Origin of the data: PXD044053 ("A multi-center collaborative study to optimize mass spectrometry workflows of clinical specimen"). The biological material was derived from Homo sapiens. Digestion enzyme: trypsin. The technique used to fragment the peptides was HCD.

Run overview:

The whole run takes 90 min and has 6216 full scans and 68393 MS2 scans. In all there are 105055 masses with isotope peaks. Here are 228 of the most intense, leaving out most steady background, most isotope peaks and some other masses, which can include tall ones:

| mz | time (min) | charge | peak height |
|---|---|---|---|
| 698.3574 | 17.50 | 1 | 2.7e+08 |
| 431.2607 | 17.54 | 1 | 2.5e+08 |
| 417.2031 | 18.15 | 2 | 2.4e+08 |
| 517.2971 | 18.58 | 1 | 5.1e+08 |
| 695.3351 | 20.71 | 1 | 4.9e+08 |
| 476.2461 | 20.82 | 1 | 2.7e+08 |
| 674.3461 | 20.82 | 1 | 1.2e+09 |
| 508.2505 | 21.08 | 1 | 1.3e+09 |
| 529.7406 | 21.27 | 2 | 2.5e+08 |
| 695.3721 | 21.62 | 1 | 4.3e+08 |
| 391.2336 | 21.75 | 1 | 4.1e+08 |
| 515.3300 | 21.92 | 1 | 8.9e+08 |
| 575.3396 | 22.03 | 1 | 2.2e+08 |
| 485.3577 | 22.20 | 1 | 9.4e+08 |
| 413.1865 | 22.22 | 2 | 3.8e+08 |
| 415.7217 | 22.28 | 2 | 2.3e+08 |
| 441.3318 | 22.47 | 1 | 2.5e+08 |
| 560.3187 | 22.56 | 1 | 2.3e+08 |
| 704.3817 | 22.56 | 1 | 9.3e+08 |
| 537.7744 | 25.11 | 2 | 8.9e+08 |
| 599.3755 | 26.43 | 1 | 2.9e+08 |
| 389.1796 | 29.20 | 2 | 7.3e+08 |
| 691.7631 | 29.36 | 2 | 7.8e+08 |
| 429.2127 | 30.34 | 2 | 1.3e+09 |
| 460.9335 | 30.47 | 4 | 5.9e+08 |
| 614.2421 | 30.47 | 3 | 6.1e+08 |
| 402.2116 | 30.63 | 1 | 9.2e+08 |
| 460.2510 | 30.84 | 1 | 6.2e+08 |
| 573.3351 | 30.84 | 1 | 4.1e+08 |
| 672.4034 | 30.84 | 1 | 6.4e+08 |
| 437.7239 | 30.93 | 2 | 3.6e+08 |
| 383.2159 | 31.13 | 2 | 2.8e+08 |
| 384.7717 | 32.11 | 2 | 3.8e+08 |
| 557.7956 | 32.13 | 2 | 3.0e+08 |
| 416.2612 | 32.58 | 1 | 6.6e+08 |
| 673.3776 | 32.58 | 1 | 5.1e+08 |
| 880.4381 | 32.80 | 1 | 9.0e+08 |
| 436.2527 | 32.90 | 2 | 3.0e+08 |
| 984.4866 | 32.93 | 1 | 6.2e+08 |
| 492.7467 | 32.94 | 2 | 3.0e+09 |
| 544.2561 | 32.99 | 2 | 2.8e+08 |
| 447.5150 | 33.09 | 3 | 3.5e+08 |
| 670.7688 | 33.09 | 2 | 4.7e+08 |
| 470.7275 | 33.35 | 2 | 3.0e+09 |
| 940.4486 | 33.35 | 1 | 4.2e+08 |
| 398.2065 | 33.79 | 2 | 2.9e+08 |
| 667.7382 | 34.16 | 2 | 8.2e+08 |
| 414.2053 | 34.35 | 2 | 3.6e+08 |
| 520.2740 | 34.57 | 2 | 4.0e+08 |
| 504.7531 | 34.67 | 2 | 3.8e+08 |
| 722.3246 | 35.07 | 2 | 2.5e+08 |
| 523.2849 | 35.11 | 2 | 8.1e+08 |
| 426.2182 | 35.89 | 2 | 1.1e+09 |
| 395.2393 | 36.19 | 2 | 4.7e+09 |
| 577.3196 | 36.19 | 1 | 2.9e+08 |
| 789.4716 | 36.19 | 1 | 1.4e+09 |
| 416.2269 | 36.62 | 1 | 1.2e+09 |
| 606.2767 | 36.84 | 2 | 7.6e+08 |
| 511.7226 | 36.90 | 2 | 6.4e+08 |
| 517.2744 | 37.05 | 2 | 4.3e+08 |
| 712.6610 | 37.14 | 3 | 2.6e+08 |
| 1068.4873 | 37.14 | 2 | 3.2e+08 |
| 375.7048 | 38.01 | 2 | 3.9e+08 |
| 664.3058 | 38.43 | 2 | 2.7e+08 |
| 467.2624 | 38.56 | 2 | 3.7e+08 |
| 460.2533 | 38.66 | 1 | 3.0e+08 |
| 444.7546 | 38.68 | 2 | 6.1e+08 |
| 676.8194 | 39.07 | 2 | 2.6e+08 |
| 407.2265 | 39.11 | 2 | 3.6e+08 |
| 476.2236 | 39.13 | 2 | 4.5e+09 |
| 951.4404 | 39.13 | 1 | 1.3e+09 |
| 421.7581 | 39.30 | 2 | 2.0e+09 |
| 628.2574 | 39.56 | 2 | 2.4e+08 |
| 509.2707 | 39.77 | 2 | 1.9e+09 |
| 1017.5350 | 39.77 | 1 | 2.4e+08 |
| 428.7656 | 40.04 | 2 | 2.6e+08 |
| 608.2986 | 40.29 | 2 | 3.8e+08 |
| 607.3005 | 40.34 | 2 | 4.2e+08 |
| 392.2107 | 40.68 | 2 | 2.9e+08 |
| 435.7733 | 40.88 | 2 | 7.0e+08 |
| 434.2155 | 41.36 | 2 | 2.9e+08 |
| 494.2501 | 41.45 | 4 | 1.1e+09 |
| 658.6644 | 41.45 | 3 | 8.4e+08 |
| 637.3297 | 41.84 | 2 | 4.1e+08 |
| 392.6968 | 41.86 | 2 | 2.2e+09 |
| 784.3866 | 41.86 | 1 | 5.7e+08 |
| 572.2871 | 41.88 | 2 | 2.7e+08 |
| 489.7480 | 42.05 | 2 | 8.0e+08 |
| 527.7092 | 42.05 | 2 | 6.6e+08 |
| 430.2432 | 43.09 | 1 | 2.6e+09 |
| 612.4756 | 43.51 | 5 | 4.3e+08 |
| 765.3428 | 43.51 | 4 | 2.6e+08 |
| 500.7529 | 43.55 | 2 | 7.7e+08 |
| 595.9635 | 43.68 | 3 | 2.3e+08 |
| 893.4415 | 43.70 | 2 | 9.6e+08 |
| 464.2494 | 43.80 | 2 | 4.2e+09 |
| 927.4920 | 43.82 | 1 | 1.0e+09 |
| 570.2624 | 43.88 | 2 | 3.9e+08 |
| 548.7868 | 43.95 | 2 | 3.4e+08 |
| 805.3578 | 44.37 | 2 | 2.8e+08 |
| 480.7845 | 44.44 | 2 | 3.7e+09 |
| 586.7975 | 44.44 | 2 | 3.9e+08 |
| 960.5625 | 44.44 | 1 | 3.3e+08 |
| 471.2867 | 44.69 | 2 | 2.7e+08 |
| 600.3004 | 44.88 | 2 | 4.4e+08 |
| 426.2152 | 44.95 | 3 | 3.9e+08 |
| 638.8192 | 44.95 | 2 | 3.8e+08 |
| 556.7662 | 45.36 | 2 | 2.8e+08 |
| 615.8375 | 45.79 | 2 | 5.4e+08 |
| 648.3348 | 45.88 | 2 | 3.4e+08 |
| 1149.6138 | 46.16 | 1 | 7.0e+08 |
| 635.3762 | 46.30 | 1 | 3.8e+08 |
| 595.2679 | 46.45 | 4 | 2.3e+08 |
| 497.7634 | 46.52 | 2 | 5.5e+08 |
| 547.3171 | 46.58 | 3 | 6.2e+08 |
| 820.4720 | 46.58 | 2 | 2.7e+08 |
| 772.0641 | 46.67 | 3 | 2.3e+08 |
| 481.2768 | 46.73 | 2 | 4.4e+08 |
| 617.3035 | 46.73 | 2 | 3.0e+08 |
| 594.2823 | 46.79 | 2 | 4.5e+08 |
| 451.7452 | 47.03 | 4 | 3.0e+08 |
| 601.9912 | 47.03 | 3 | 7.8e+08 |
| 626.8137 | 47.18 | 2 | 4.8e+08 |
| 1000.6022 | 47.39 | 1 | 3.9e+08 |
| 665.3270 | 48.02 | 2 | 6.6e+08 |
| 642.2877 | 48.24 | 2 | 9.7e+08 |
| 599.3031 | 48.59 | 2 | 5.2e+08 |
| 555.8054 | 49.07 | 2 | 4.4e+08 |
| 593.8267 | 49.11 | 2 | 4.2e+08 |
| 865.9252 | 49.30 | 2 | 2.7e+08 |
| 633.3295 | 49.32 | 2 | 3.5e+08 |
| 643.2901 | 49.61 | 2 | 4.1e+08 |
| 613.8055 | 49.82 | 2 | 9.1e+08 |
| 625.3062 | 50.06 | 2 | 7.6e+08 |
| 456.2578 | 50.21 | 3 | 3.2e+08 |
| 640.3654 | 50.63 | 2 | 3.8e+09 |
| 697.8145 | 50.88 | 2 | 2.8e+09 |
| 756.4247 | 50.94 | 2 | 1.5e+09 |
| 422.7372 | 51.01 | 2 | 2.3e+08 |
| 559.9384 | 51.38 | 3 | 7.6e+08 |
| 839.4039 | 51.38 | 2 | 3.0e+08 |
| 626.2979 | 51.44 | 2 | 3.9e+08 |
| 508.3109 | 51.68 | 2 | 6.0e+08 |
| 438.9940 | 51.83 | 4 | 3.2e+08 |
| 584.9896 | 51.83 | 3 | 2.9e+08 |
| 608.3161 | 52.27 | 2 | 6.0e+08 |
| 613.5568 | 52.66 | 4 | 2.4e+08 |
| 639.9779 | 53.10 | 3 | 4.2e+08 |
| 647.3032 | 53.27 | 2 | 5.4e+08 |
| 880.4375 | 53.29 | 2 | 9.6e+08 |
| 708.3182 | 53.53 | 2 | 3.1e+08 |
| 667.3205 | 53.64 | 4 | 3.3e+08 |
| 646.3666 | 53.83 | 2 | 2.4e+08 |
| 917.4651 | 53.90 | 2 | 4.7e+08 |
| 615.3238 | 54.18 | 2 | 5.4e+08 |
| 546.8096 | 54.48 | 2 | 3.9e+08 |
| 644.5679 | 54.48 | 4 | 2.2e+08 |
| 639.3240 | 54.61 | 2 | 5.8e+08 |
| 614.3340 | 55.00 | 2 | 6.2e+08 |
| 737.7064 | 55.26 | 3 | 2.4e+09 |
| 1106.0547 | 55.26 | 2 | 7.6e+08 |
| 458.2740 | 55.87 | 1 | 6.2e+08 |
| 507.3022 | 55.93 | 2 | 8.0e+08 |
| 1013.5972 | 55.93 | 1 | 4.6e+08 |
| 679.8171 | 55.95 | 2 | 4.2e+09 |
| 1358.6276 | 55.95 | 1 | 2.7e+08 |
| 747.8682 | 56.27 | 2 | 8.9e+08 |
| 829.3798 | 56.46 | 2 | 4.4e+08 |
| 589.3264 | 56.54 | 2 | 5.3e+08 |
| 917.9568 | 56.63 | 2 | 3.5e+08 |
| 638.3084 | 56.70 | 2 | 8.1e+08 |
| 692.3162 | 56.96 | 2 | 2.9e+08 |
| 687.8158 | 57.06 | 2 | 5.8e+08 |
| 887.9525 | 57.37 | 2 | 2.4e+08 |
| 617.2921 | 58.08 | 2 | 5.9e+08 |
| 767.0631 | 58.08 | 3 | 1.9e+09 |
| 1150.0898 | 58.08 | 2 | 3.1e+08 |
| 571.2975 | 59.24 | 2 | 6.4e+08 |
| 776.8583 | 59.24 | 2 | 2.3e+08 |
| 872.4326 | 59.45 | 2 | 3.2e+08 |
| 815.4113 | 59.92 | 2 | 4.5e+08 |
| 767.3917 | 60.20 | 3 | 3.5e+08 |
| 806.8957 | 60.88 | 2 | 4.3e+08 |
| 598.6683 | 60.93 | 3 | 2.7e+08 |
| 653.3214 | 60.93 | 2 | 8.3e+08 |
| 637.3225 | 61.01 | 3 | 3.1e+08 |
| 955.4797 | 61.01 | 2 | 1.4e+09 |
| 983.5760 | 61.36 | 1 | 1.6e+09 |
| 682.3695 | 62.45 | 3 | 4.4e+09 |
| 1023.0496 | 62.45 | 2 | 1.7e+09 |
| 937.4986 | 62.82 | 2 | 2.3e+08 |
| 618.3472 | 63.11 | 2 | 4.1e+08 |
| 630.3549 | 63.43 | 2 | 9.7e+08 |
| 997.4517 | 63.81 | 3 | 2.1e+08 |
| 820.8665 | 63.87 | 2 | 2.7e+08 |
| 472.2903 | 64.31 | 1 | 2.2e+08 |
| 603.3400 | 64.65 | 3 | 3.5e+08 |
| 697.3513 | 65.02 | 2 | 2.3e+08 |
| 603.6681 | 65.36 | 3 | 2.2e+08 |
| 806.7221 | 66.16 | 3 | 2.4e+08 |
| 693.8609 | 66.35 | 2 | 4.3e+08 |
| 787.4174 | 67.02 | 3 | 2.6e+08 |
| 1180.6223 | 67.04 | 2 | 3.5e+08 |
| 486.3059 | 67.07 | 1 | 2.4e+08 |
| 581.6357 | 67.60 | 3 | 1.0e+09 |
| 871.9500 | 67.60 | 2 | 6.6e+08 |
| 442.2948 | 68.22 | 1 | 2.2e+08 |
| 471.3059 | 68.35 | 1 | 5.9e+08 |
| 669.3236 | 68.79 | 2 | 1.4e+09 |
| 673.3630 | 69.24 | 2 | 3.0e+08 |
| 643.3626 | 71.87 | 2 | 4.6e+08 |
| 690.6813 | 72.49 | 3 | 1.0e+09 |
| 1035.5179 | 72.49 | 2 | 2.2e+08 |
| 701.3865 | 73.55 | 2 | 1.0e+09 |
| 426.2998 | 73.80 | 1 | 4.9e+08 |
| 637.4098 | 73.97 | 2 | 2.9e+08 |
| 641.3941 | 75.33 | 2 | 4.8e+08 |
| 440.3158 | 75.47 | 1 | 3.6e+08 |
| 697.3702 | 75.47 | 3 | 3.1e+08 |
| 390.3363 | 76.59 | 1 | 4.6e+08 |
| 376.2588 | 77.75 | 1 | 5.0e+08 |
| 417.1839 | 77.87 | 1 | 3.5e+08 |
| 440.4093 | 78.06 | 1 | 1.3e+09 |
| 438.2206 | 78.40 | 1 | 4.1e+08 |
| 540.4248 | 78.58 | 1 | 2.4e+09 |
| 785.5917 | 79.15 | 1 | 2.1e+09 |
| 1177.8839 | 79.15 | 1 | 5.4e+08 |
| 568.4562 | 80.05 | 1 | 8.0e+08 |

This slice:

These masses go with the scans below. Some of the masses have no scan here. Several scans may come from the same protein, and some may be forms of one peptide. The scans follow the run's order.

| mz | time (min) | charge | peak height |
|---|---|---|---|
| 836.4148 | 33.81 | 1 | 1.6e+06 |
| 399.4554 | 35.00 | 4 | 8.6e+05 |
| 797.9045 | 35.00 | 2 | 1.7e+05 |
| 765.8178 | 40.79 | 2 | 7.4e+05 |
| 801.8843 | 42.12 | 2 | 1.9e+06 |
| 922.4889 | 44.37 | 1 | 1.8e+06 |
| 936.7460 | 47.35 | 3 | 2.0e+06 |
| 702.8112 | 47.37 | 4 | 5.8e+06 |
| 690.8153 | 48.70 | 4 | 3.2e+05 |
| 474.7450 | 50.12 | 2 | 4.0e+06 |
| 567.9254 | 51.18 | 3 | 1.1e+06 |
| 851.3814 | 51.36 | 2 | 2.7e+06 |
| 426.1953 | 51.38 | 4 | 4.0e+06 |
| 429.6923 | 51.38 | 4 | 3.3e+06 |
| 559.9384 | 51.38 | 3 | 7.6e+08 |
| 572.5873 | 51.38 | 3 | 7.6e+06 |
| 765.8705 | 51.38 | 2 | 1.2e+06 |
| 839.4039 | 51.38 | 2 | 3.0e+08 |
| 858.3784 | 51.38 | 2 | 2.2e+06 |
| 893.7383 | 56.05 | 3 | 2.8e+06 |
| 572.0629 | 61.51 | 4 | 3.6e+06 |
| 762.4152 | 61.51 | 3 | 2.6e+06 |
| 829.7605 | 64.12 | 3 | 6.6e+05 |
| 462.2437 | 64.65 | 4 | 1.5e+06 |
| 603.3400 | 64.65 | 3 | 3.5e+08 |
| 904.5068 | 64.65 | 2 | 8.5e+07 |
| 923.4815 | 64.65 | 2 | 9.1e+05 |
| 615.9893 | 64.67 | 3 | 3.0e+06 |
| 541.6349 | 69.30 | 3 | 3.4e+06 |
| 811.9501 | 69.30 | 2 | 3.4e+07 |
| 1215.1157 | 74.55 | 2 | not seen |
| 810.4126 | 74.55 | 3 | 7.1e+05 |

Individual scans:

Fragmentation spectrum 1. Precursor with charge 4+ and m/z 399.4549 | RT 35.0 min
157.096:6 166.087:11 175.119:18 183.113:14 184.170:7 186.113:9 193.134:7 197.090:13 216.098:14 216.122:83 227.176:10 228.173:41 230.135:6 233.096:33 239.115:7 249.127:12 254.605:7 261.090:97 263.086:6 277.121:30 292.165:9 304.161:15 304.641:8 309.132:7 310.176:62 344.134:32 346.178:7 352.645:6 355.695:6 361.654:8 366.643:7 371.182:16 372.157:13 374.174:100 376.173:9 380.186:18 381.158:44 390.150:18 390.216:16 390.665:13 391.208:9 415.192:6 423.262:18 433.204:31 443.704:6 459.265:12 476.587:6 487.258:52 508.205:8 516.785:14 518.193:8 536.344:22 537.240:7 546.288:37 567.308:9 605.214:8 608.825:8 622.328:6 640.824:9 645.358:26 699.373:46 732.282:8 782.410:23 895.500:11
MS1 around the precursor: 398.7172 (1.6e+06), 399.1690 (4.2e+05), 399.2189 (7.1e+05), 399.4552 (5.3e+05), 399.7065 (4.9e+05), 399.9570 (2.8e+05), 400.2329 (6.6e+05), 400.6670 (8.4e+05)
Peak identities:
| m/z | ion |
|---|---|
| 175.119 | y1 |
| 216.098 | b2 |
| 304.161 | y2 |
| 415.192 | y3-H2O |
| 433.204 | y3 |
| 516.785 | y8^2 |
| 546.288 | y4 |
| 567.308 | y9^2 |
| 608.825 | y10-CH4SO^2 |
| 640.824 | y10^2 |
| 645.358 | y5 |
| 782.410 | y6 |
| 895.500 | y7 |
Peptide call: SQVM[Oxidation]THLHVIEER (firm)

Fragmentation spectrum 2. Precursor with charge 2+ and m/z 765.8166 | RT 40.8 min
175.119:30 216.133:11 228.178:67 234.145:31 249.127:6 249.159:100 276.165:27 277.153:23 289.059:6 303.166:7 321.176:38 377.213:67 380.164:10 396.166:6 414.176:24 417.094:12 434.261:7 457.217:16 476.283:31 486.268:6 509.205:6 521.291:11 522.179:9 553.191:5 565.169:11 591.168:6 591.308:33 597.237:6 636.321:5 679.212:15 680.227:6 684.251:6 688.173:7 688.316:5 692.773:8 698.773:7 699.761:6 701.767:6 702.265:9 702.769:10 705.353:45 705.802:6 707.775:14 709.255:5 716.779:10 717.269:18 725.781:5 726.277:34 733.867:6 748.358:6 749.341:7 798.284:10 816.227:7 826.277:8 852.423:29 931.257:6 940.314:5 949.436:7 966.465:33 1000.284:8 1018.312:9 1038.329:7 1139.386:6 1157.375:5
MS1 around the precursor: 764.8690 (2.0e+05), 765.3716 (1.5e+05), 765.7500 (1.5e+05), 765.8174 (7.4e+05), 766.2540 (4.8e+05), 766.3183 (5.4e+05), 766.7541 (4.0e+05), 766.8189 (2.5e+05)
Peak identities:
| m/z | ion |
|---|---|
| 175.119 | y1 |
| 249.127 | a2 |
| 276.165 | y2 |
| 377.213 | y3 |
| 396.166 | b3-H2O |
| 414.176 | b3 |
| 476.283 | y4 |
| 565.169 | b4 |
| 591.308 | y5 |
| 679.212 | b5 |
| 688.316 | y6-NH3 |
| 705.353 | y6 |
| 798.284 | a6 |
| 826.277 | b6 |
| 852.423 | y7 |
| 940.314 | b7 |
| 949.436 | y8-NH3 |
| 966.465 | y8 |
| 1038.329 | b8-NH3 |
Peptide call: FEHC[Trioxidation]NFNDVTTR (good)

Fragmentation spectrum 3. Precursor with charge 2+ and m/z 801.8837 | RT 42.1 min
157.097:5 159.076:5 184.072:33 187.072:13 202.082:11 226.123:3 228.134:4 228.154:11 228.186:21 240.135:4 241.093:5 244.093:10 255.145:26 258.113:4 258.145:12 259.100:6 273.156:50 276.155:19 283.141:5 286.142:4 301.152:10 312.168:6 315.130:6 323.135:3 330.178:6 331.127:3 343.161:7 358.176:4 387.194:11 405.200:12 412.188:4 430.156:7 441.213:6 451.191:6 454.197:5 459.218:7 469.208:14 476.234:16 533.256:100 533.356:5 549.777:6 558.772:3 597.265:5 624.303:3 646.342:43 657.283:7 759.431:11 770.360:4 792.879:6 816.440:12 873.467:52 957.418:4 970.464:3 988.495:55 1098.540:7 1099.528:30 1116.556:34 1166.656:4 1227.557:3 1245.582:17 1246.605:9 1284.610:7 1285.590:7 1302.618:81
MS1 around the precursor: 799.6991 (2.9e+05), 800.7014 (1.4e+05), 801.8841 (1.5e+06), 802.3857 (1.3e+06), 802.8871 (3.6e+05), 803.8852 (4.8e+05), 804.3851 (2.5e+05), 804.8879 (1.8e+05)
Peak identities:
| m/z | ion |
|---|---|
| 157.097 | int. GV |
| 159.076 | int. GE-CO |
| 184.072 | b3-H2O |
| 187.072 | int. GE |
| 202.082 | b3 |
| 228.134 | int. GGL |
| 244.093 | int. QD |
| 258.145 | y2-H2O |
| 273.156 | a4 |
| 276.155 | y2 |
| 283.141 | b4-H2O |
| 286.142 | int. VGE |
| 301.152 | b4 |
| 315.130 | int. GEQ |
| 330.178 | a5 |
| 343.161 | int. GVGE |
| 358.176 | b5 |
| 387.194 | y3-H2O |
| 405.200 | y3 |
| 430.156 | int. GEQD |
| 469.208 | b6-H2O |
| 476.234 | y4 |
| 533.256 | y5 |
| 549.777 | y11-H2O^2 |
| 558.772 | y11^2 |
| 597.265 | b7-H2O |
| 646.342 | y6 |
| 759.431 | y7 |
| 792.879 | prec-H2O^2 |
| 816.440 | y8 |
| 873.467 | y9 |
| 957.418 | b11 |
| 988.495 | y10 |
| 1098.540 | y11-H2O |
| 1099.528 | y11-NH3 |
| 1116.556 | y11 |
| 1245.582 | y12 |
| 1284.610 | y13-H2O |
| 1285.590 | y13-NH3 |
| 1302.618 | y13 |
Peptide call: GSGVGEQDGGLIGAEEK (firm)

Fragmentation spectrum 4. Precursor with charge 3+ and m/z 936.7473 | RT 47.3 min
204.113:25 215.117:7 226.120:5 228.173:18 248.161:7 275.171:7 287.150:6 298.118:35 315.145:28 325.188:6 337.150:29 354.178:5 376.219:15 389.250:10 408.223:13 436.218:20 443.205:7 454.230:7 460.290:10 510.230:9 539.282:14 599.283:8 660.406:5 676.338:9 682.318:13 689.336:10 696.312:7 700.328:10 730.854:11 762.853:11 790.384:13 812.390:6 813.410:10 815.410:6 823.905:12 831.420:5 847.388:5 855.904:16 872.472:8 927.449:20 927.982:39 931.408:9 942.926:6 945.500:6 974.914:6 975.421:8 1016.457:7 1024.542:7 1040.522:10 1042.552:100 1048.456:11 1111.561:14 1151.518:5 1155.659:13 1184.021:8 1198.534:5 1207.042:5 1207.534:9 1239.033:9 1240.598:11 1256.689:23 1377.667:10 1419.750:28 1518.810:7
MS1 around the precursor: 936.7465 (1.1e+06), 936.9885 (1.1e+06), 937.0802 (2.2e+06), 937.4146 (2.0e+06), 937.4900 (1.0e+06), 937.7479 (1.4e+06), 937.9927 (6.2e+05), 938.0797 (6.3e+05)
Peak identities:
| m/z | ion |
|---|---|
| 275.171 | y2 |
| 287.150 | a2 |
| 298.118 | b2-NH3 |
| 315.145 | b2 |
| 376.219 | y3 |
| 443.205 | b3 |
| 539.282 | y4 |
| 676.338 | y5 |
| 689.336 | y11^2 |
| 696.312 | b6-NH3 |
| 730.854 | y12-CH4SO^2 |
| 762.853 | y12^2 |
| 790.384 | y6 |
| 812.390 | y13^2 |
| 823.905 | y14-CH4SO^2 |
| 847.388 | y14-NH3^2 |
| 855.904 | y14^2 |
| 927.449 | y7 |
| 931.408 | y15^2 |
| 974.914 | y16^2 |
| 975.421 | y16^2 M+1 |
| 1016.457 | y17-CH4SO^2 |
| 1040.522 | y8 |
| 1048.456 | y17^2 |
| 1111.561 | y9 |
| 1239.033 | y21-NH3^2 |
| 1240.598 | y10 |
| 1377.667 | y11 |
Peptide call: WQQGNVFSC[Trioxidation]SVM[Oxidation]HEALHNHYTQK (good)

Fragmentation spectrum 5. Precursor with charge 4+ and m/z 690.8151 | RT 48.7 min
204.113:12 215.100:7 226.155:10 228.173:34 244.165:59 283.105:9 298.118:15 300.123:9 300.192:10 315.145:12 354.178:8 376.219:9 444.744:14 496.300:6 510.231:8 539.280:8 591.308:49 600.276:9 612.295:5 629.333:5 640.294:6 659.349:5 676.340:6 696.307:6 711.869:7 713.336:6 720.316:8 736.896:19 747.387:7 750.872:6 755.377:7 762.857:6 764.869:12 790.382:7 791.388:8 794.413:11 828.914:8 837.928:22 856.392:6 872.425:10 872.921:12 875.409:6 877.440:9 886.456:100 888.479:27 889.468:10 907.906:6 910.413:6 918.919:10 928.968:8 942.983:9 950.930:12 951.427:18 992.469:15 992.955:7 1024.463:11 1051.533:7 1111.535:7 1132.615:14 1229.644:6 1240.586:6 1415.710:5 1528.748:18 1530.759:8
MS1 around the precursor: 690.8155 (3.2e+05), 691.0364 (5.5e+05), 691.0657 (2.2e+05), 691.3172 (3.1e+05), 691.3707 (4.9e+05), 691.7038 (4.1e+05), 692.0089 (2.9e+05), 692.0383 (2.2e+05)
Compared with scan 4, the neutral mass is about 47.99 Da lighter. The peaks in common include that scan's b2, y3, y4, y5, y6, y10 and y12^2. Shifted by that mass, divided by the ion's charge: scan 4's y16^2 to 950.930, y17^2 to 1024.463.
Peak identities:
| m/z | ion |
|---|---|
| 298.118 | b2-NH3 |
| 315.145 | b2 |
| 376.219 | y3 |
| 539.280 | y4 |
| 612.295 | y10-NH3^2 |
| 676.340 | y5 |
| 696.307 | b6-NH3 |
| 713.336 | b6 |
| 762.857 | y12^2 |
| 790.382 | y6 |
| 910.413 | y7-NH3 |
| 918.919 | y16-CH4SO^2 |
| 950.930 | y16^2 |
| 951.427 | y16^2 M+1 |
| 1024.463 | y17^2 |
| 1240.586 | y10 |
Peptide call: WQQGNVFSCSVM[Oxidation]HEALHNHYTQK (good)

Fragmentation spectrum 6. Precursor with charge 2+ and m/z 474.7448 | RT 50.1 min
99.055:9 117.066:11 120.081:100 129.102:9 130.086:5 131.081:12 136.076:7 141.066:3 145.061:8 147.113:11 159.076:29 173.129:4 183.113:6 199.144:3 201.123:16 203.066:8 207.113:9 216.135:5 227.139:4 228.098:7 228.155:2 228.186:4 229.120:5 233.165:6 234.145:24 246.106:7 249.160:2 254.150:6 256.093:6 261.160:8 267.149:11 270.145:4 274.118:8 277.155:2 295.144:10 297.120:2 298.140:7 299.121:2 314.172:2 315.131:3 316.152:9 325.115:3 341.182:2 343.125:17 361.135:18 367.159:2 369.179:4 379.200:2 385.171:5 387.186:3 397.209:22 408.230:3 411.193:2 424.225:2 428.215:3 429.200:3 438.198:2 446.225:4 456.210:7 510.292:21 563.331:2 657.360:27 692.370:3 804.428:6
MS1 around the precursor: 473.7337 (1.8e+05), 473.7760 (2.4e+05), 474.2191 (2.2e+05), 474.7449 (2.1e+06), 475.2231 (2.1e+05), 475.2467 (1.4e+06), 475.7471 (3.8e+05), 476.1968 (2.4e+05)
Peak identities:
| m/z | ion |
|---|---|
| 117.066 | a2 |
| 120.081 | immonium F |
| 129.102 | y1-H2O |
| 130.086 | y1-NH3 |
| 136.076 | immonium Y |
| 145.061 | b2 |
| 147.113 | y1 |
| 216.135 | y2-H2O |
| 233.165 | int. FL-CO |
| 234.145 | y2 |
| 249.160 | int. LY-CO |
| 261.160 | int. FL |
| 267.149 | int. FF-CO |
| 274.118 | b3-H2O |
| 277.155 | int. LY |
| 295.144 | int. FF |
| 379.200 | y3-H2O |
| 397.209 | y3 |
| 408.230 | int. FFL |
| 424.225 | int. FLY |
| 510.292 | y4 |
| 657.360 | y5 |
| 804.428 | y6 |
Peptide call: GSFFLYSK (firm)

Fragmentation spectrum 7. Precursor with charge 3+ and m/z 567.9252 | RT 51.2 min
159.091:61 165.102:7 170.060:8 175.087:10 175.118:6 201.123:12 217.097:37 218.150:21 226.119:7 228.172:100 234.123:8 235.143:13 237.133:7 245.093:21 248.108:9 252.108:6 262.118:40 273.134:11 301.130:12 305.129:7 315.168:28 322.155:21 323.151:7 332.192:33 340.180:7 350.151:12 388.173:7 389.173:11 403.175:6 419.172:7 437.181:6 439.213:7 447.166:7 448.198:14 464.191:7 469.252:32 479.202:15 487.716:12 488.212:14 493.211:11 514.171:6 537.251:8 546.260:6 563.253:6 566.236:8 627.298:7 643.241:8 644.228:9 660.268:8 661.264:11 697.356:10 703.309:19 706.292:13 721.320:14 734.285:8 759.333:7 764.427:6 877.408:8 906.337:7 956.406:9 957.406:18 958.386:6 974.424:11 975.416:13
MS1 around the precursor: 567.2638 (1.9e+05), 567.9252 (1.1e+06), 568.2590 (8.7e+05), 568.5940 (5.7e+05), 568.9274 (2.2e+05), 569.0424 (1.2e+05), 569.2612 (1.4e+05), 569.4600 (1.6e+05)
Peak identities:
| m/z | ion |
|---|---|
| 159.091 | immonium W |
| 201.123 | y2-NH3 |
| 218.150 | y2 |
| 234.123 | a2 |
| 237.133 | int. VH |
| 245.093 | b2-NH3 |
| 252.108 | int. HN |
| 262.118 | b2 |
| 273.134 | int. NW-CO |
| 301.130 | int. NW |
| 315.168 | y3-NH3 |
| 322.155 | int. WY-CO |
| 332.192 | y3 |
| 350.151 | int. WY |
| 439.213 | y8^2 |
| 448.198 | b3 |
| 464.191 | int. NWY |
| 469.252 | y4 |
| 487.716 | y9-H2O^2 |
| 488.212 | y9-NH3^2 |
| 537.251 | y10-H2O^2 |
| 546.260 | y10^2 |
| 703.309 | y6-H2O |
| 721.320 | y6 |
| 877.408 | y8 |
| 974.424 | y9-H2O |
| 975.416 | y9-NH3 |
Peptide call: FNWYVDGVEVHNAK and an aluminium ion in place of three protons (+23.958 Da), position not fixed by the fragments (good)

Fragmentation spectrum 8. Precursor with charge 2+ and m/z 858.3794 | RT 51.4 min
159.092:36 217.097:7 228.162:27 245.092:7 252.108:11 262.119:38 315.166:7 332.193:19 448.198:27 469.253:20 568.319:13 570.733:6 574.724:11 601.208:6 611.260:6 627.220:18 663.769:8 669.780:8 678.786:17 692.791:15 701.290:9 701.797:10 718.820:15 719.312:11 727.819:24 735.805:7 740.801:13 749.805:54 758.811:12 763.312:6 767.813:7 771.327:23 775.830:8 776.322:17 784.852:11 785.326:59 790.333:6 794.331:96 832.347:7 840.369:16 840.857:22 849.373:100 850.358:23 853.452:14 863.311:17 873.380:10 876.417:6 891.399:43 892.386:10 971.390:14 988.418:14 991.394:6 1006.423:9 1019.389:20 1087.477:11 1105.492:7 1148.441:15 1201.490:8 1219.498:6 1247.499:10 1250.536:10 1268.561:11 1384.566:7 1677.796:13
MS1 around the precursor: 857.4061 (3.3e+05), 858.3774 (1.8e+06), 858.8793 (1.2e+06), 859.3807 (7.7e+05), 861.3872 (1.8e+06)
Relative to scan 7, this peptide measures about 13.99 Da heavier. The peaks in common include that scan's b2, b3, y3 and y4.
Peak identities:
| m/z | ion |
|---|---|
| 159.092 | immonium W |
| 245.092 | b2-NH3 |
| 252.108 | int. HN |
| 262.119 | b2 |
| 315.166 | y3-NH3 |
| 332.193 | y3 |
| 448.198 | b3 |
| 469.253 | y4 |
| 568.319 | y5 |
| 611.260 | b4 |
| 692.791 | b11^2 |
| 718.820 | y12-H2O^2 |
| 719.312 | y12-NH3^2 |
| 727.819 | y12^2 |
| 740.801 | b12-H2O^2 |
| 749.805 | b12^2 |
| 775.830 | y13-H2O^2 |
| 776.322 | b13-H2O^2 |
| 784.852 | y13^2 |
| 785.326 | b13^2 |
| 849.373 | prec-H2O^2 |
| 853.452 | y8 |
| 863.311 | b6 |
| 988.418 | y9-H2O |
| 991.394 | a8 |
| 1006.423 | y9 |
| 1019.389 | b8 |
| 1087.477 | y10-H2O |
| 1105.492 | y10 |
| 1148.441 | b9 |
| 1247.499 | b10 |
| 1250.536 | y11-H2O |
| 1268.561 | y11 |
| 1384.566 | b11 |
Peptide call: FNWYVDGVEVHNAK plus a calcium ion in place of two protons (+37.947 Da), site not determined (good)

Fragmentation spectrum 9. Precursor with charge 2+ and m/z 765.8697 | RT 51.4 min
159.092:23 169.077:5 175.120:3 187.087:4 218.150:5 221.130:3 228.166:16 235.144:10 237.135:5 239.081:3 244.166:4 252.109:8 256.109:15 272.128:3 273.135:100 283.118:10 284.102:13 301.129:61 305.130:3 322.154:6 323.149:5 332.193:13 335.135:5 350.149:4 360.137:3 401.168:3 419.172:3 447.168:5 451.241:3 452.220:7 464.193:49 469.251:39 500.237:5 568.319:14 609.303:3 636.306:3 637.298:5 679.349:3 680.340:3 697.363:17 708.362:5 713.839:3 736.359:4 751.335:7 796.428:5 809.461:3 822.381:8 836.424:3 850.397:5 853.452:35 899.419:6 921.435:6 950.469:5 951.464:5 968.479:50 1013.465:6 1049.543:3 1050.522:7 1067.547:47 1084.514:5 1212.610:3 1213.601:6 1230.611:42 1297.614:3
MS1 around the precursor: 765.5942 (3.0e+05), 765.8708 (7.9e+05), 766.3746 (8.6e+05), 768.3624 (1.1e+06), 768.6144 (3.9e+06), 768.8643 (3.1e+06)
Compared with scan 7, this peptide measures about 171.03 Da lighter. Recurring here: scan 7's y2, y3 and y4.
Peak identities:
| m/z | ion |
|---|---|
| 159.092 | immonium W |
| 218.150 | y2 |
| 237.135 | int. VH |
| 252.109 | int. HN |
| 273.135 | a2 |
| 283.118 | b2-H2O |
| 284.102 | b2-NH3 |
| 301.129 | b2 |
| 322.154 | int. WY-CO |
| 323.149 | int. HNA |
| 332.193 | y3 |
| 350.149 | int. WY |
| 401.168 | int. DGVE |
| 447.168 | b3-NH3 |
| 451.241 | y4-H2O |
| 452.220 | y4-NH3 |
| 464.193 | b3 |
| 469.251 | y4 |
| 568.319 | y5 |
| 679.349 | y6-H2O |
| 680.340 | y6-NH3 |
| 697.363 | y6 |
| 796.428 | y7 |
| 836.424 | y8-NH3 |
| 853.452 | y8 |
| 950.469 | y9-H2O |
| 951.464 | y9-H2O M+1 |
| 968.479 | y9 |
| 1049.543 | y10-H2O |
| 1050.522 | y10-NH3 |
| 1067.547 | y10 |
| 1212.610 | y11-H2O |
| 1230.611 | y11 |
Peptide call: NWYVDGVEVHNAK (firm)

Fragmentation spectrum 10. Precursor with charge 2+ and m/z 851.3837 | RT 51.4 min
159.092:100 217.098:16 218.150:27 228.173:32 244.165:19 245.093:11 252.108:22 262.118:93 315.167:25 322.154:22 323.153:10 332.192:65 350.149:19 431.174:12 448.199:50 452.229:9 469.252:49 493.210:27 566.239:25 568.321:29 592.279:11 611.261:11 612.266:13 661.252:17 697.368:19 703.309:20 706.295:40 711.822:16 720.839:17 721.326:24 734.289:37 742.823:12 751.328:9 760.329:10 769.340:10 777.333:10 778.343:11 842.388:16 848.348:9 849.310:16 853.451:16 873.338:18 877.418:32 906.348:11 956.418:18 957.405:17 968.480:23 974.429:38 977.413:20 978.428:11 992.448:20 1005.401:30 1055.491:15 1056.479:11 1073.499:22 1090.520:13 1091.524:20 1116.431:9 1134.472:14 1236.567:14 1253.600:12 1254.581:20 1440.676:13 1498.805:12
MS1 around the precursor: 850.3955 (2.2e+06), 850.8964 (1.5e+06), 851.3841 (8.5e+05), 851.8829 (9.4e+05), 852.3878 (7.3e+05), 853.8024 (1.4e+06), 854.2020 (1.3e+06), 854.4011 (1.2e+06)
The same neutral mass as scan 7, in a different charge state and at about the same time. A modification may sit on another residue here, which would move the fragments between the two sites. The peaks in common include scan 7's b2, b3, y2, y3 and y4.
Peak identities:
| m/z | ion |
|---|---|
| 159.092 | immonium W |
| 218.150 | y2 |
| 245.093 | b2-NH3 |
| 252.108 | int. HN |
| 262.118 | b2 |
| 315.167 | y3-NH3 |
| 322.154 | int. WY-CO |
| 332.192 | y3 |
| 350.149 | int. WY |
| 431.174 | b3-NH3 |
| 448.199 | b3 |
| 452.229 | y4-NH3 |
| 469.252 | y4 |
| 568.321 | y5 |
| 611.261 | b4 |
| 697.368 | y6 |
| 711.822 | y12-H2O^2 |
| 720.839 | y12^2 |
| 734.289 | b12-NH3^2 |
| 742.823 | b12^2 |
| 769.340 | b13-H2O^2 |
| 778.343 | b13^2 |
| 842.388 | prec-H2O^2 |
| 849.310 | b6 |
| 853.451 | y8 |
| 906.348 | b7 |
| 974.429 | y9-H2O |
| 977.413 | a8 |
| 992.448 | y9 |
| 1005.401 | b8 |
| 1073.499 | y10-H2O |
| 1091.524 | y10 |
| 1116.431 | b9-H2O |
| 1236.567 | y11-H2O |
| 1254.581 | y11 |
| 1440.676 | y12 |
Peptide call: FNWYVDGVEVHNAK plus an aluminium ion in place of three protons (+23.958 Da), site not determined (good)

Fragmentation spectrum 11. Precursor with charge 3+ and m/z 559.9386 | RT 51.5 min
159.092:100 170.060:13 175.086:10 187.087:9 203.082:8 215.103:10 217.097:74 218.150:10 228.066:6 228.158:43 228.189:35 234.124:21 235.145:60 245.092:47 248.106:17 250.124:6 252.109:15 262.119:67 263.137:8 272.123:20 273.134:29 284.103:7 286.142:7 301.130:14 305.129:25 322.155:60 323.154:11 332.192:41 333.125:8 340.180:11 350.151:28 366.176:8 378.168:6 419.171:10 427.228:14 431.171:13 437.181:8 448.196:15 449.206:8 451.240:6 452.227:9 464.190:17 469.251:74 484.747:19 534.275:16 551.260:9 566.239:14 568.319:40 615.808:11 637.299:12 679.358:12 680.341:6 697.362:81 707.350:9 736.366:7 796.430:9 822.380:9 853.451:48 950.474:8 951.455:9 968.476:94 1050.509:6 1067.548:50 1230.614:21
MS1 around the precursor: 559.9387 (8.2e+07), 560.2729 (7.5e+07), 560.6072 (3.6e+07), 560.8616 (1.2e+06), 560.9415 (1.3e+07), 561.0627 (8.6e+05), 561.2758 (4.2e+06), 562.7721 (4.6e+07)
Compared with scan 10, this peptide measures about 23.96 Da lighter. Recurring here: scan 10's b2, b3, y2, y3, y4, y5, y6 and y8. Moved by the same mass: that scan's y9 to 968.476, y10 to 1067.548, y11 to 1230.614.
Peak identities:
| m/z | ion |
|---|---|
| 159.092 | immonium W |
| 215.103 | int. VD |
| 218.150 | y2 |
| 234.124 | a2 |
| 235.145 | int. YV-CO |
| 245.092 | b2-NH3 |
| 252.109 | int. HN |
| 262.119 | b2 |
| 263.137 | int. YV |
| 272.123 | int. VDG |
| 273.134 | int. NW-CO |
| 301.130 | int. NW |
| 322.155 | int. WY-CO |
| 332.192 | y3 |
| 340.180 | y6-H2O^2 |
| 350.151 | int. WY |
| 366.176 | int. EVH |
| 378.168 | int. YVD |
| 427.228 | y8^2 |
| 431.171 | b3-NH3 |
| 448.196 | b3 |
| 451.240 | y4-H2O |
| 452.227 | y4-NH3 |
| 464.190 | int. NWY |
| 469.251 | y4 |
| 484.747 | y9^2 |
| 534.275 | y10^2 |
| 568.319 | y5 |
| 615.808 | y11^2 |
| 679.358 | y6-H2O |
| 680.341 | y6-NH3 |
| 697.362 | y6 |
| 796.430 | y7 |
| 853.451 | y8 |
| 950.474 | y9-H2O |
| 951.455 | y9-NH3 |
| 968.476 | y9 |
| 1050.509 | y10-NH3 |
| 1067.548 | y10 |
| 1230.614 | y11 |
Peptide call: FNWYVDGVEVHNAK (firm)

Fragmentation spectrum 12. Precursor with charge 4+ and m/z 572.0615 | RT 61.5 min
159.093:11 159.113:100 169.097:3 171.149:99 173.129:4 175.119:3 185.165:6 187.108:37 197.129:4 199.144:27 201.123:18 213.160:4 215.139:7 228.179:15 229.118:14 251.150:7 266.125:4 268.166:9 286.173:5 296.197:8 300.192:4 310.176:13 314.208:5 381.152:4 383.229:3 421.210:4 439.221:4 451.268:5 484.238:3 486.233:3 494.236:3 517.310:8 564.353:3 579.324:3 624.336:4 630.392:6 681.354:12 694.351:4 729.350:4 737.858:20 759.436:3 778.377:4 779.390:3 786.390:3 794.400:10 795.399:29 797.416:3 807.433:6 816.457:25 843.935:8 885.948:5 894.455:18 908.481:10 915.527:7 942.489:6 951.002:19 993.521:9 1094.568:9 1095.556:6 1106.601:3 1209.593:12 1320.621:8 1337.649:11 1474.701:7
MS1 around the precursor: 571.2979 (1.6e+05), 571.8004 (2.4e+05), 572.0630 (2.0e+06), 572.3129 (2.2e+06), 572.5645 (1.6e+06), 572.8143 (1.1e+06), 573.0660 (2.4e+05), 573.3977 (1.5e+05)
Peak identities:
| m/z | ion |
|---|---|
| 159.093 | immonium W |
| 159.113 | int. VS-CO |
| 169.097 | int. VS-H2O |
| 171.149 | a2 |
| 173.129 | int. TV-CO |
| 185.165 | int. VL-CO |
| 187.108 | int. VS |
| 197.129 | int. LT-H2O |
| 199.144 | b2 |
| 201.123 | int. TV |
| 213.160 | int. VL |
| 215.139 | int. LT |
| 251.150 | int. LH |
| 266.125 | int. HQ |
| 268.166 | b3-H2O |
| 286.173 | b3 |
| 296.197 | int. VLT-H2O |
| 300.192 | int. SVL |
| 310.176 | y2 |
| 314.208 | int. VLT |
| 381.152 | int. HQD |
| 421.210 | y3-H2O |
| 439.221 | y3 |
| 451.268 | int. TVLH |
| 486.233 | int. NGK[Carbamidomethyl]E |
| 494.236 | int. LHQD |
| 624.336 | y4 |
| 681.354 | y5 |
| 729.350 | y11-NH3^2 |
| 737.858 | y11^2 |
| 778.377 | y6-NH3 |
| 794.400 | y12^2 |
| 795.399 | y6 |
| 843.935 | y13^2 |
| 885.948 | y14-NH3^2 |
| 894.455 | y14^2 |
| 908.481 | y7 |
| 942.489 | y15-NH3^2 |
| 951.002 | y15^2 |
| 1094.568 | y8 |
| 1209.593 | y9 |
| 1320.621 | y10-NH3 |
| 1337.649 | y10 |
| 1474.701 | y11 |
Peptide call: VVSVLTVLHQDWLNGK[Carbamidomethyl]EYK (good)

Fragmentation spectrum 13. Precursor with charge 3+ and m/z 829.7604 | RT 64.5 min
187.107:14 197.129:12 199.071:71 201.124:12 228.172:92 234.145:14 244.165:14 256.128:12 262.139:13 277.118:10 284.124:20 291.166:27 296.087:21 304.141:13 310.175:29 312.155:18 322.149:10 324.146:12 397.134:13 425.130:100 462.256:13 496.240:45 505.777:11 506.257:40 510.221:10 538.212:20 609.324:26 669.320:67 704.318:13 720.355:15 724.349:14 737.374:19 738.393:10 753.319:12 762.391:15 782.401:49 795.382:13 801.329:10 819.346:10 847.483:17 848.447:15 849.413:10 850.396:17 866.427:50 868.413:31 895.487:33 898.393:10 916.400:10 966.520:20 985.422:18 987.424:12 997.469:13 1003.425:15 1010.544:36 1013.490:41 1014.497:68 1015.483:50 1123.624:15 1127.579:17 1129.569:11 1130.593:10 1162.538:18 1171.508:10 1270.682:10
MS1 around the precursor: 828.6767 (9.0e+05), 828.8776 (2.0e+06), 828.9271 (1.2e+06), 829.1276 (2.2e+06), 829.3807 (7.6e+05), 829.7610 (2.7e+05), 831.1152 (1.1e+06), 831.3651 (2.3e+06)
Peak identities:
| m/z | ion |
|---|---|
| 262.139 | y2 |
| 462.256 | y4 |
| 505.777 | y8^2 |
| 762.391 | y20^3 |
| 847.483 | y7 |
| 1010.544 | y8 |
| 1013.490 | b18^2 |
| 1123.624 | y9 |
| 1270.682 | y10 |
Peptide call: TTPPVLDSDGSFFLYSK[Carbamidomethyl]LTVDK (tentative)

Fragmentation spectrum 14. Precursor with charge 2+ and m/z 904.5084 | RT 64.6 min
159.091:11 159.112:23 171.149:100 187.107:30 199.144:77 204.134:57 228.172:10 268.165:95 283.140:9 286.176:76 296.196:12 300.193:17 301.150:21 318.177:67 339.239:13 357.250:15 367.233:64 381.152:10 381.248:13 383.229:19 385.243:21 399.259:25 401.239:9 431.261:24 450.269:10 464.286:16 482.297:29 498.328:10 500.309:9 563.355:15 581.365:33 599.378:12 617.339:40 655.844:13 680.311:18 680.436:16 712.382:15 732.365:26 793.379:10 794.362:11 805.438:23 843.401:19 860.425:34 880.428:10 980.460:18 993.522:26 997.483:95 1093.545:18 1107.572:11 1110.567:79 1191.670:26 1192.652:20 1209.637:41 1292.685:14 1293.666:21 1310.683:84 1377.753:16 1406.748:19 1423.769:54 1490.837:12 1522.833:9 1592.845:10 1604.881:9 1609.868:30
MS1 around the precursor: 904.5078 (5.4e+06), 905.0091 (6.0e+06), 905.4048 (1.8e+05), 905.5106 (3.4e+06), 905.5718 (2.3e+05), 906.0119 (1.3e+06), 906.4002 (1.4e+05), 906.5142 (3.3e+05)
Relative to scan 12, this peptide measures about 477.21 Da lighter. Shared peaks include scan 12's b2 and b3. Moved by the same mass: that scan's y5 to 204.134 (y2 here), y6 to 318.177 (y3 here), y7 to 431.261 (y4 here), y8 to 617.339 (y5 here), y9 to 732.365 (y6 here).
Peak identities:
| m/z | ion |
|---|---|
| 159.091 | immonium W |
| 171.149 | a2 |
| 187.107 | y2-NH3 |
| 199.144 | b2 |
| 204.134 | y2 |
| 268.165 | b3-H2O |
| 286.176 | b3 |
| 300.193 | int. SVL |
| 301.150 | y3-NH3 |
| 318.177 | y3 |
| 357.250 | a4 |
| 367.233 | b4-H2O |
| 381.152 | int. HQD |
| 385.243 | b4 |
| 399.259 | int. VSVL |
| 401.239 | int. SVLT |
| 431.261 | y4 |
| 498.328 | b5 |
| 581.365 | b6-H2O |
| 599.378 | b6 |
| 617.339 | y5 |
| 655.844 | y11^2 |
| 680.436 | b7-H2O |
| 712.382 | y12^2 |
| 732.365 | y6 |
| 805.438 | y14^2 |
| 843.401 | y7-NH3 |
| 860.425 | y7 |
| 980.460 | y8-NH3 |
| 997.483 | y8 |
| 1093.545 | y9-NH3 |
| 1110.567 | y9 |
| 1191.670 | b11 |
| 1209.637 | y10 |
| 1293.666 | y11-NH3 |
| 1310.683 | y11 |
| 1377.753 | b12 |
| 1406.748 | y12-NH3 |
| 1423.769 | y12 |
| 1490.837 | b13 |
| 1522.833 | y13 |
| 1592.845 | y14-NH3 |
| 1604.881 | b14 |
| 1609.868 | y14 |
Peptide call: VVSVLTVLHQDWLNGK (firm)

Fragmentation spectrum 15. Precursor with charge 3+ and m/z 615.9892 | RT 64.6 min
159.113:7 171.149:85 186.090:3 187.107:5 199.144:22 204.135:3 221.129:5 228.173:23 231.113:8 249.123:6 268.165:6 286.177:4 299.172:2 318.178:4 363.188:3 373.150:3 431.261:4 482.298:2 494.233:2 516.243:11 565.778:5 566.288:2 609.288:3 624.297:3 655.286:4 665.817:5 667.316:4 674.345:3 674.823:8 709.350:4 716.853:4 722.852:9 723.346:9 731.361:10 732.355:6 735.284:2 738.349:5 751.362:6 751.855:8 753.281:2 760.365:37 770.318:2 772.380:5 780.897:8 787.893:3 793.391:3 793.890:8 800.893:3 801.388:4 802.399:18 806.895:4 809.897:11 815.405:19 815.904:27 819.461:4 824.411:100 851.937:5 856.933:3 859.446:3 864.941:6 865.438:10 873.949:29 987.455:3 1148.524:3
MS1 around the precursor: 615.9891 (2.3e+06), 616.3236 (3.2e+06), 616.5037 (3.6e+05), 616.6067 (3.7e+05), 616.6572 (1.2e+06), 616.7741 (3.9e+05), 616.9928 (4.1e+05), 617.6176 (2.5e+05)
Relative to scan 14, this peptide measures about 37.94 Da heavier. Shared peaks include that scan's b2, b3, y2, y3 and y4. Shifted by that mass, divided by the ion's charge: scan 14's y6 to 770.318, y9 to 1148.524, y11^2 to 674.823, y12^2 to 731.361, y14^2 to 824.411.
Peak identities:
| m/z | ion |
|---|---|
| 171.149 | a2 |
| 187.107 | y2-NH3 |
| 199.144 | b2 |
| 204.135 | y2 |
| 268.165 | b3-H2O |
| 286.177 | b3 |
| 318.178 | y3 |
| 431.261 | y4 |
| 624.297 | y10^2 |
| 665.817 | y11-H2O^2 |
| 674.823 | y11^2 |
| 722.852 | y12-NH3^2 |
| 731.361 | y12^2 |
| 770.318 | y6 |
| 772.380 | y13-NH3^2 |
| 780.897 | y13^2 |
| 815.405 | y14-H2O^2 |
| 815.904 | y14-NH3^2 |
| 824.411 | y14^2 |
| 864.941 | y15-H2O^2 |
| 865.438 | y15-NH3^2 |
| 873.949 | y15^2 |
| 1148.524 | y9 |
Peptide call: VVSVLTVLHQDWLNGK with a calcium ion in place of two protons (+37.947 Da) (unlocalised) (good)

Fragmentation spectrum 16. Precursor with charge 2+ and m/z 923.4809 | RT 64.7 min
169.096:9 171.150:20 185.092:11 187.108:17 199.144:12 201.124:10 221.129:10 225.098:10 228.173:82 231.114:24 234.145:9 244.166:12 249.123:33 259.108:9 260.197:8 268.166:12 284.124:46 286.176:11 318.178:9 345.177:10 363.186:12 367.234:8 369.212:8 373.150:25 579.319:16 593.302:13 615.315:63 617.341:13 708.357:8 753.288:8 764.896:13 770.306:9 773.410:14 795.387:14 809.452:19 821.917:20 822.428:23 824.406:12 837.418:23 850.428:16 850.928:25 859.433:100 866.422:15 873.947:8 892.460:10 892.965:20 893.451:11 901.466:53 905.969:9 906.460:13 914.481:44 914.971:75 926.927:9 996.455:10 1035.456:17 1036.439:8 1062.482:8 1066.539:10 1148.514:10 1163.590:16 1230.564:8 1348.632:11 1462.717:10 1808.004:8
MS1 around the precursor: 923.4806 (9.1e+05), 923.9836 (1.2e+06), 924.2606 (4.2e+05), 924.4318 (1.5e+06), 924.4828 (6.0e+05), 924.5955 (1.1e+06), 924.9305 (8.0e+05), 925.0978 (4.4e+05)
Same neutral mass as scan 15, at another charge and at about the same time. Shared peaks include that scan's b2, b3, y3, y9, y14^2 and y15^2.
Peak identities:
| m/z | ion |
|---|---|
| 171.150 | a2 |
| 187.108 | y2-NH3 |
| 199.144 | b2 |
| 268.166 | b3-H2O |
| 286.176 | b3 |
| 318.178 | y3 |
| 367.234 | b4-H2O |
| 615.315 | b11^2 |
| 617.341 | y5 |
| 708.357 | b12^2 |
| 753.288 | y6-NH3 |
| 764.896 | b13^2 |
| 821.917 | b14^2 |
| 824.406 | y14^2 |
| 850.428 | b15^2 |
| 850.928 | b15^2 M+1 |
| 873.947 | y15^2 |
| 914.481 | prec-H2O^2 |
| 914.971 | prec-NH3^2 |
| 1148.514 | y9 |
| 1230.564 | y10-NH3 |
| 1348.632 | y11 |
Peptide call: VVSVLTVLHQDWLNGK plus a calcium ion in place of two protons (+37.947 Da), site not determined (good)

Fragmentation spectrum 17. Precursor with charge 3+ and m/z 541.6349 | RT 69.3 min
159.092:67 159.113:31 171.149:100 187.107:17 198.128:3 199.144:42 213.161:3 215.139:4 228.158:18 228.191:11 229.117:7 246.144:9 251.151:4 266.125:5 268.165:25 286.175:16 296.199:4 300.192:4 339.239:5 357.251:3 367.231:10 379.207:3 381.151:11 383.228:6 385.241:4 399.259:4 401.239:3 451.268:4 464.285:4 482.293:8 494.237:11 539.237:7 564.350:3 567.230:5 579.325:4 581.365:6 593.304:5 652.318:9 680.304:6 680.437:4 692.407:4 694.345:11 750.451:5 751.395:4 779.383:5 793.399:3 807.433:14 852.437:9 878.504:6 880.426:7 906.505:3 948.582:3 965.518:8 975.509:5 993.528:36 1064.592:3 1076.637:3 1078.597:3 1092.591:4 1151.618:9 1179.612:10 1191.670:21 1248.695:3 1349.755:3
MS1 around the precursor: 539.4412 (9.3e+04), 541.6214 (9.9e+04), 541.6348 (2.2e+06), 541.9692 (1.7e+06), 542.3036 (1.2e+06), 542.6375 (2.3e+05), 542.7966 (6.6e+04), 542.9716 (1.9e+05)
Compared with scan 14, the neutral mass is about 185.12 Da lighter. Recurring here: scan 14's b2, b3, b4 and b11. Shifted by that mass: scan 14's y4 to 246.144 (y2 here).
Peak identities:
| m/z | ion |
|---|---|
| 159.092 | immonium W |
| 159.113 | int. VS-CO |
| 171.149 | a2 |
| 187.107 | int. VS |
| 199.144 | b2 |
| 213.161 | int. VL |
| 215.139 | int. LT |
| 229.117 | y2-NH3 |
| 246.144 | y2 |
| 251.151 | int. LH |
| 266.125 | int. HQ |
| 268.165 | b3-H2O |
| 286.175 | b3 |
| 300.192 | int. SVL |
| 357.251 | a4 |
| 367.231 | b4-H2O |
| 379.207 | int. LHQ |
| 381.151 | int. HQD |
| 385.241 | b4 |
| 399.259 | int. VSVL |
| 401.239 | int. SVLT |
| 451.268 | int. TVLH |
| 494.237 | int. LHQD |
| 567.230 | int. HQDW |
| 581.365 | b6-H2O |
| 680.437 | b7-H2O |
| 948.582 | b9 |
| 1076.637 | b10 |
| 1191.670 | b11 |
Peptide call: VVSVLTVLHQDWLN (firm)

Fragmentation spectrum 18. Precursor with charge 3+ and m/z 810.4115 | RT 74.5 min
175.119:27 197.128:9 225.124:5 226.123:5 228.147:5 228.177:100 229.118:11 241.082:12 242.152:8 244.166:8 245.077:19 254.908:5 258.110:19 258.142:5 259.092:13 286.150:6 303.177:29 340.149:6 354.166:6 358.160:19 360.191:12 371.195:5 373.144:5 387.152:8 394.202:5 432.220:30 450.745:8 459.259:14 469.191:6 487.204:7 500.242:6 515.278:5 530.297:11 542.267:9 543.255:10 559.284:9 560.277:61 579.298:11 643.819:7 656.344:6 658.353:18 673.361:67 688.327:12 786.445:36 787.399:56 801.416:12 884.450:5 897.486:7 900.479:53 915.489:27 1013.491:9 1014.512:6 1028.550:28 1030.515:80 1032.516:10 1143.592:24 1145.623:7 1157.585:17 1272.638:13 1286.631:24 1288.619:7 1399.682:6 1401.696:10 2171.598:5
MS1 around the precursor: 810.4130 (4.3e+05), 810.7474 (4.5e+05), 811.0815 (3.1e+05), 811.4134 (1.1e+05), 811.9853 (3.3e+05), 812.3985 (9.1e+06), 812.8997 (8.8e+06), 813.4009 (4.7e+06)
Peak identities:
| m/z | ion |
|---|---|
| 175.119 | y1 |
| 197.128 | b2 |
| 229.118 | int. ID |
| 241.082 | int. EE-H2O |
| 242.152 | int. IQ |
| 245.077 | int. DE |
| 258.110 | int. QE |
| 259.092 | int. EE |
| 286.150 | y2-NH3 |
| 303.177 | y2 |
| 340.149 | int. EID-H2O |
| 358.160 | int. EID |
| 360.191 | b3 |
| 387.152 | int. QEE |
| 432.220 | y3 |
| 459.259 | b4 |
| 487.204 | int. EEID |
| 530.297 | b5 |
| 542.267 | y4-H2O |
| 543.255 | y4-NH3 |
| 559.284 | int. PYVAQ |
| 560.277 | y4 |
| 658.353 | b6 |
| 673.361 | y5 |
| 688.327 | int. PYVAQE |
| 786.445 | y6 |
| 787.399 | b7 |
| 897.486 | y7-H2O |
| 900.479 | b8 |
| 915.489 | y7 |
| 1013.491 | y8-NH3 |
| 1028.550 | b9 |
| 1030.515 | y8 |
| 1143.592 | y9 |
| 1157.585 | b10 |
| 1272.638 | y10 |
| 1286.631 | b11 |
| 1401.696 | y11 |
Peptide call: VPYVAQEIQEEIDELLQEQR (firm)

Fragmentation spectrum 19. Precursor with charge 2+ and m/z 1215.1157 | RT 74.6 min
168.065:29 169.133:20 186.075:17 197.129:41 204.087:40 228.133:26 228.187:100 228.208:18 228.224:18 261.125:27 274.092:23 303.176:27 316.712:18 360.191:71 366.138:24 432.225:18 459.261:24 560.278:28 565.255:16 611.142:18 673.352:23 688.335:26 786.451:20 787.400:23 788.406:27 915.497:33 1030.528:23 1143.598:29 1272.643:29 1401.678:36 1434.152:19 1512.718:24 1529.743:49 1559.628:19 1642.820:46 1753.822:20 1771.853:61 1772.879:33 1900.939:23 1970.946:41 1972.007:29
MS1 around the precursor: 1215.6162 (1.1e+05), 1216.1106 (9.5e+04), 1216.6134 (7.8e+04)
The same neutral mass as scan 18, at another charge and at about the same time. Recurring here: that scan's y4, y5, y6, y7, y8, y9, y10 and y11.
Peak identities:
| m/z | ion |
|---|---|
| 169.133 | a2 |
| 197.129 | b2 |
| 261.125 | int. PY |
| 303.176 | y2 |
| 360.191 | b3 |
| 432.225 | y3 |
| 459.261 | b4 |
| 560.278 | y4 |
| 673.352 | y5 |
| 786.451 | y6 |
| 787.400 | b7 |
| 915.497 | y7 |
| 1030.528 | y8 |
| 1143.598 | y9 |
| 1272.643 | y10 |
| 1401.678 | y11 |
| 1512.718 | y12-NH3 |
| 1529.743 | y12 |
| 1642.820 | y13 |
| 1771.853 | y14 |
| 1970.946 | y16 |
Peptide call: VPYVAQEIQEEIDELLQEQR (firm)

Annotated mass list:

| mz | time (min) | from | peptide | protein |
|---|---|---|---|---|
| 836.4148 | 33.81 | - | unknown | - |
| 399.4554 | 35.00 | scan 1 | SQVM[Oxidation]THLHVIEER | APLP2 |
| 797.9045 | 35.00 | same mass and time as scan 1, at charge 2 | SQVM[Oxidation]THLHVIEER | APLP2 |
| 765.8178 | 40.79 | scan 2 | FEHC[Trioxidation]NFNDVTTR | CD59 |
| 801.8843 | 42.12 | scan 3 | GSGVGEQDGGLIGAEEK | APLP2 |
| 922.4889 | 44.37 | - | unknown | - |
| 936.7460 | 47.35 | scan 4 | WQQGNVFSC[Trioxidation]SVM[Oxidation]HEALHNHYTQK | Immunoglobulin gamma-1 heavy chain (P0DOX5) (or a close relative) |
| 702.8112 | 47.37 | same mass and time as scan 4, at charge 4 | WQQGNVFSC[Trioxidation]SVM[Oxidation]HEALHNHYTQK | Immunoglobulin gamma-1 heavy chain (P0DOX5) (or a close relative) |
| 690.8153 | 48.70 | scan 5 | WQQGNVFSCSVM[Oxidation]HEALHNHYTQK | Immunoglobulin gamma-1 heavy chain (P0DOX5) (or a close relative) |
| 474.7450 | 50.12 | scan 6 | GSFFLYSK | Immunoglobulin gamma-1 heavy chain (P0DOX5) (or a close relative) |
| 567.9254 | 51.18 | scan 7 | FNWYVDGVEVHNAK plus an aluminium ion in place of three protons (+23.958 Da), site not determined | Immunoglobulin gamma-1 heavy chain (P0DOX5) (or a close relative) |
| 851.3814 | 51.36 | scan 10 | FNWYVDGVEVHNAK + an aluminium ion in place of three protons (+23.958 Da) (site open) | Immunoglobulin gamma-1 heavy chain (P0DOX5) (or a close relative) |
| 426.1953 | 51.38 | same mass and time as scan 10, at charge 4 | FNWYVDGVEVHNAK with an aluminium ion in place of three protons (+23.958 Da) (unlocalised) | Immunoglobulin gamma-1 heavy chain (P0DOX5) (or a close relative) |
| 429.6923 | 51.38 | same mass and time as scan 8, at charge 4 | FNWYVDGVEVHNAK and a calcium ion in place of two protons (+37.947 Da), position not fixed by the fragments | Immunoglobulin gamma-1 heavy chain (P0DOX5) (or a close relative) |
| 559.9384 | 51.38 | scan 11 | FNWYVDGVEVHNAK | Immunoglobulin gamma-1 heavy chain (P0DOX5) (or a close relative) |
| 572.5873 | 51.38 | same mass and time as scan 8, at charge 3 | FNWYVDGVEVHNAK with a calcium ion in place of two protons (+37.947 Da) (unlocalised) | Immunoglobulin gamma-1 heavy chain (P0DOX5) (or a close relative) |
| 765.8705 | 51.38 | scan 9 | NWYVDGVEVHNAK | Immunoglobulin gamma-1 heavy chain (P0DOX5) (or a close relative) |
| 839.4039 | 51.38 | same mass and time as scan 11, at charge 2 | FNWYVDGVEVHNAK | Immunoglobulin gamma-1 heavy chain (P0DOX5) (or a close relative) |
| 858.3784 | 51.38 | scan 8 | FNWYVDGVEVHNAK plus a calcium ion in place of two protons (+37.947 Da), site not determined | Immunoglobulin gamma-1 heavy chain (P0DOX5) (or a close relative) |
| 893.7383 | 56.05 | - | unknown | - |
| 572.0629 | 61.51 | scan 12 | VVSVLTVLHQDWLNGK[Carbamidomethyl]EYK | Immunoglobulin gamma-1 heavy chain (P0DOX5) (or a close relative) |
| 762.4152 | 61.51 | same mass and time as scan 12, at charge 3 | VVSVLTVLHQDWLNGK[Carbamidomethyl]EYK | Immunoglobulin gamma-1 heavy chain (P0DOX5) (or a close relative) |
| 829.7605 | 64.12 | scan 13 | TTPPVLDSDGSFFLYSK[Carbamidomethyl]LTVDK (only a guess) | Immunoglobulin gamma-1 heavy chain (P0DOX5) (or a close relative), if the peptide is right |
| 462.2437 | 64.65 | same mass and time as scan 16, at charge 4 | VVSVLTVLHQDWLNGK with a calcium ion in place of two protons (+37.947 Da) (unlocalised) | Immunoglobulin gamma-1 heavy chain (P0DOX5) (or a close relative) |
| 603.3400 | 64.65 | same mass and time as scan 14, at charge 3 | VVSVLTVLHQDWLNGK | Immunoglobulin gamma-1 heavy chain (P0DOX5) (or a close relative) |
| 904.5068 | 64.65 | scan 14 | VVSVLTVLHQDWLNGK | Immunoglobulin gamma-1 heavy chain (P0DOX5) (or a close relative) |
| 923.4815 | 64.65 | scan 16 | VVSVLTVLHQDWLNGK with a calcium ion in place of two protons (+37.947 Da) (unlocalised) | Immunoglobulin gamma-1 heavy chain (P0DOX5) (or a close relative) |
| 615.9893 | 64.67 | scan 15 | VVSVLTVLHQDWLNGK, carrying a calcium ion in place of two protons (+37.947 Da) at an undetermined site | Immunoglobulin gamma-1 heavy chain (P0DOX5) (or a close relative) |
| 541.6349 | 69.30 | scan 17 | VVSVLTVLHQDWLN | Immunoglobulin gamma-1 heavy chain (P0DOX5) (or a close relative) |
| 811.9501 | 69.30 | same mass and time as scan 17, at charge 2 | VVSVLTVLHQDWLN | Immunoglobulin gamma-1 heavy chain (P0DOX5) (or a close relative) |
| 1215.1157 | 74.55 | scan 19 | VPYVAQEIQEEIDELLQEQR | APLP2 |
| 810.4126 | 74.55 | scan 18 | VPYVAQEIQEEIDELLQEQR | APLP2 |

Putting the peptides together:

- Scans 1, 3, 18 and 19: 3 peptides of Amyloid beta precursor like protein 2 (APLP2, Q06481). These scans cover residues 527-539, 550-569 and 625-641 of its 763 residues.
- Scans 4, 5, 6, 7, 8, 9, 10, 11, 12, 14, 15, 16 and 17: 7 peptides of Immunoglobulin gamma-1 heavy chain (P0DOX5). These scans cover residues 277-290, 304-322, 404-411 and 419-441 of its 449 residues. Each could also come from a close relative. Scan 13 may belong here too.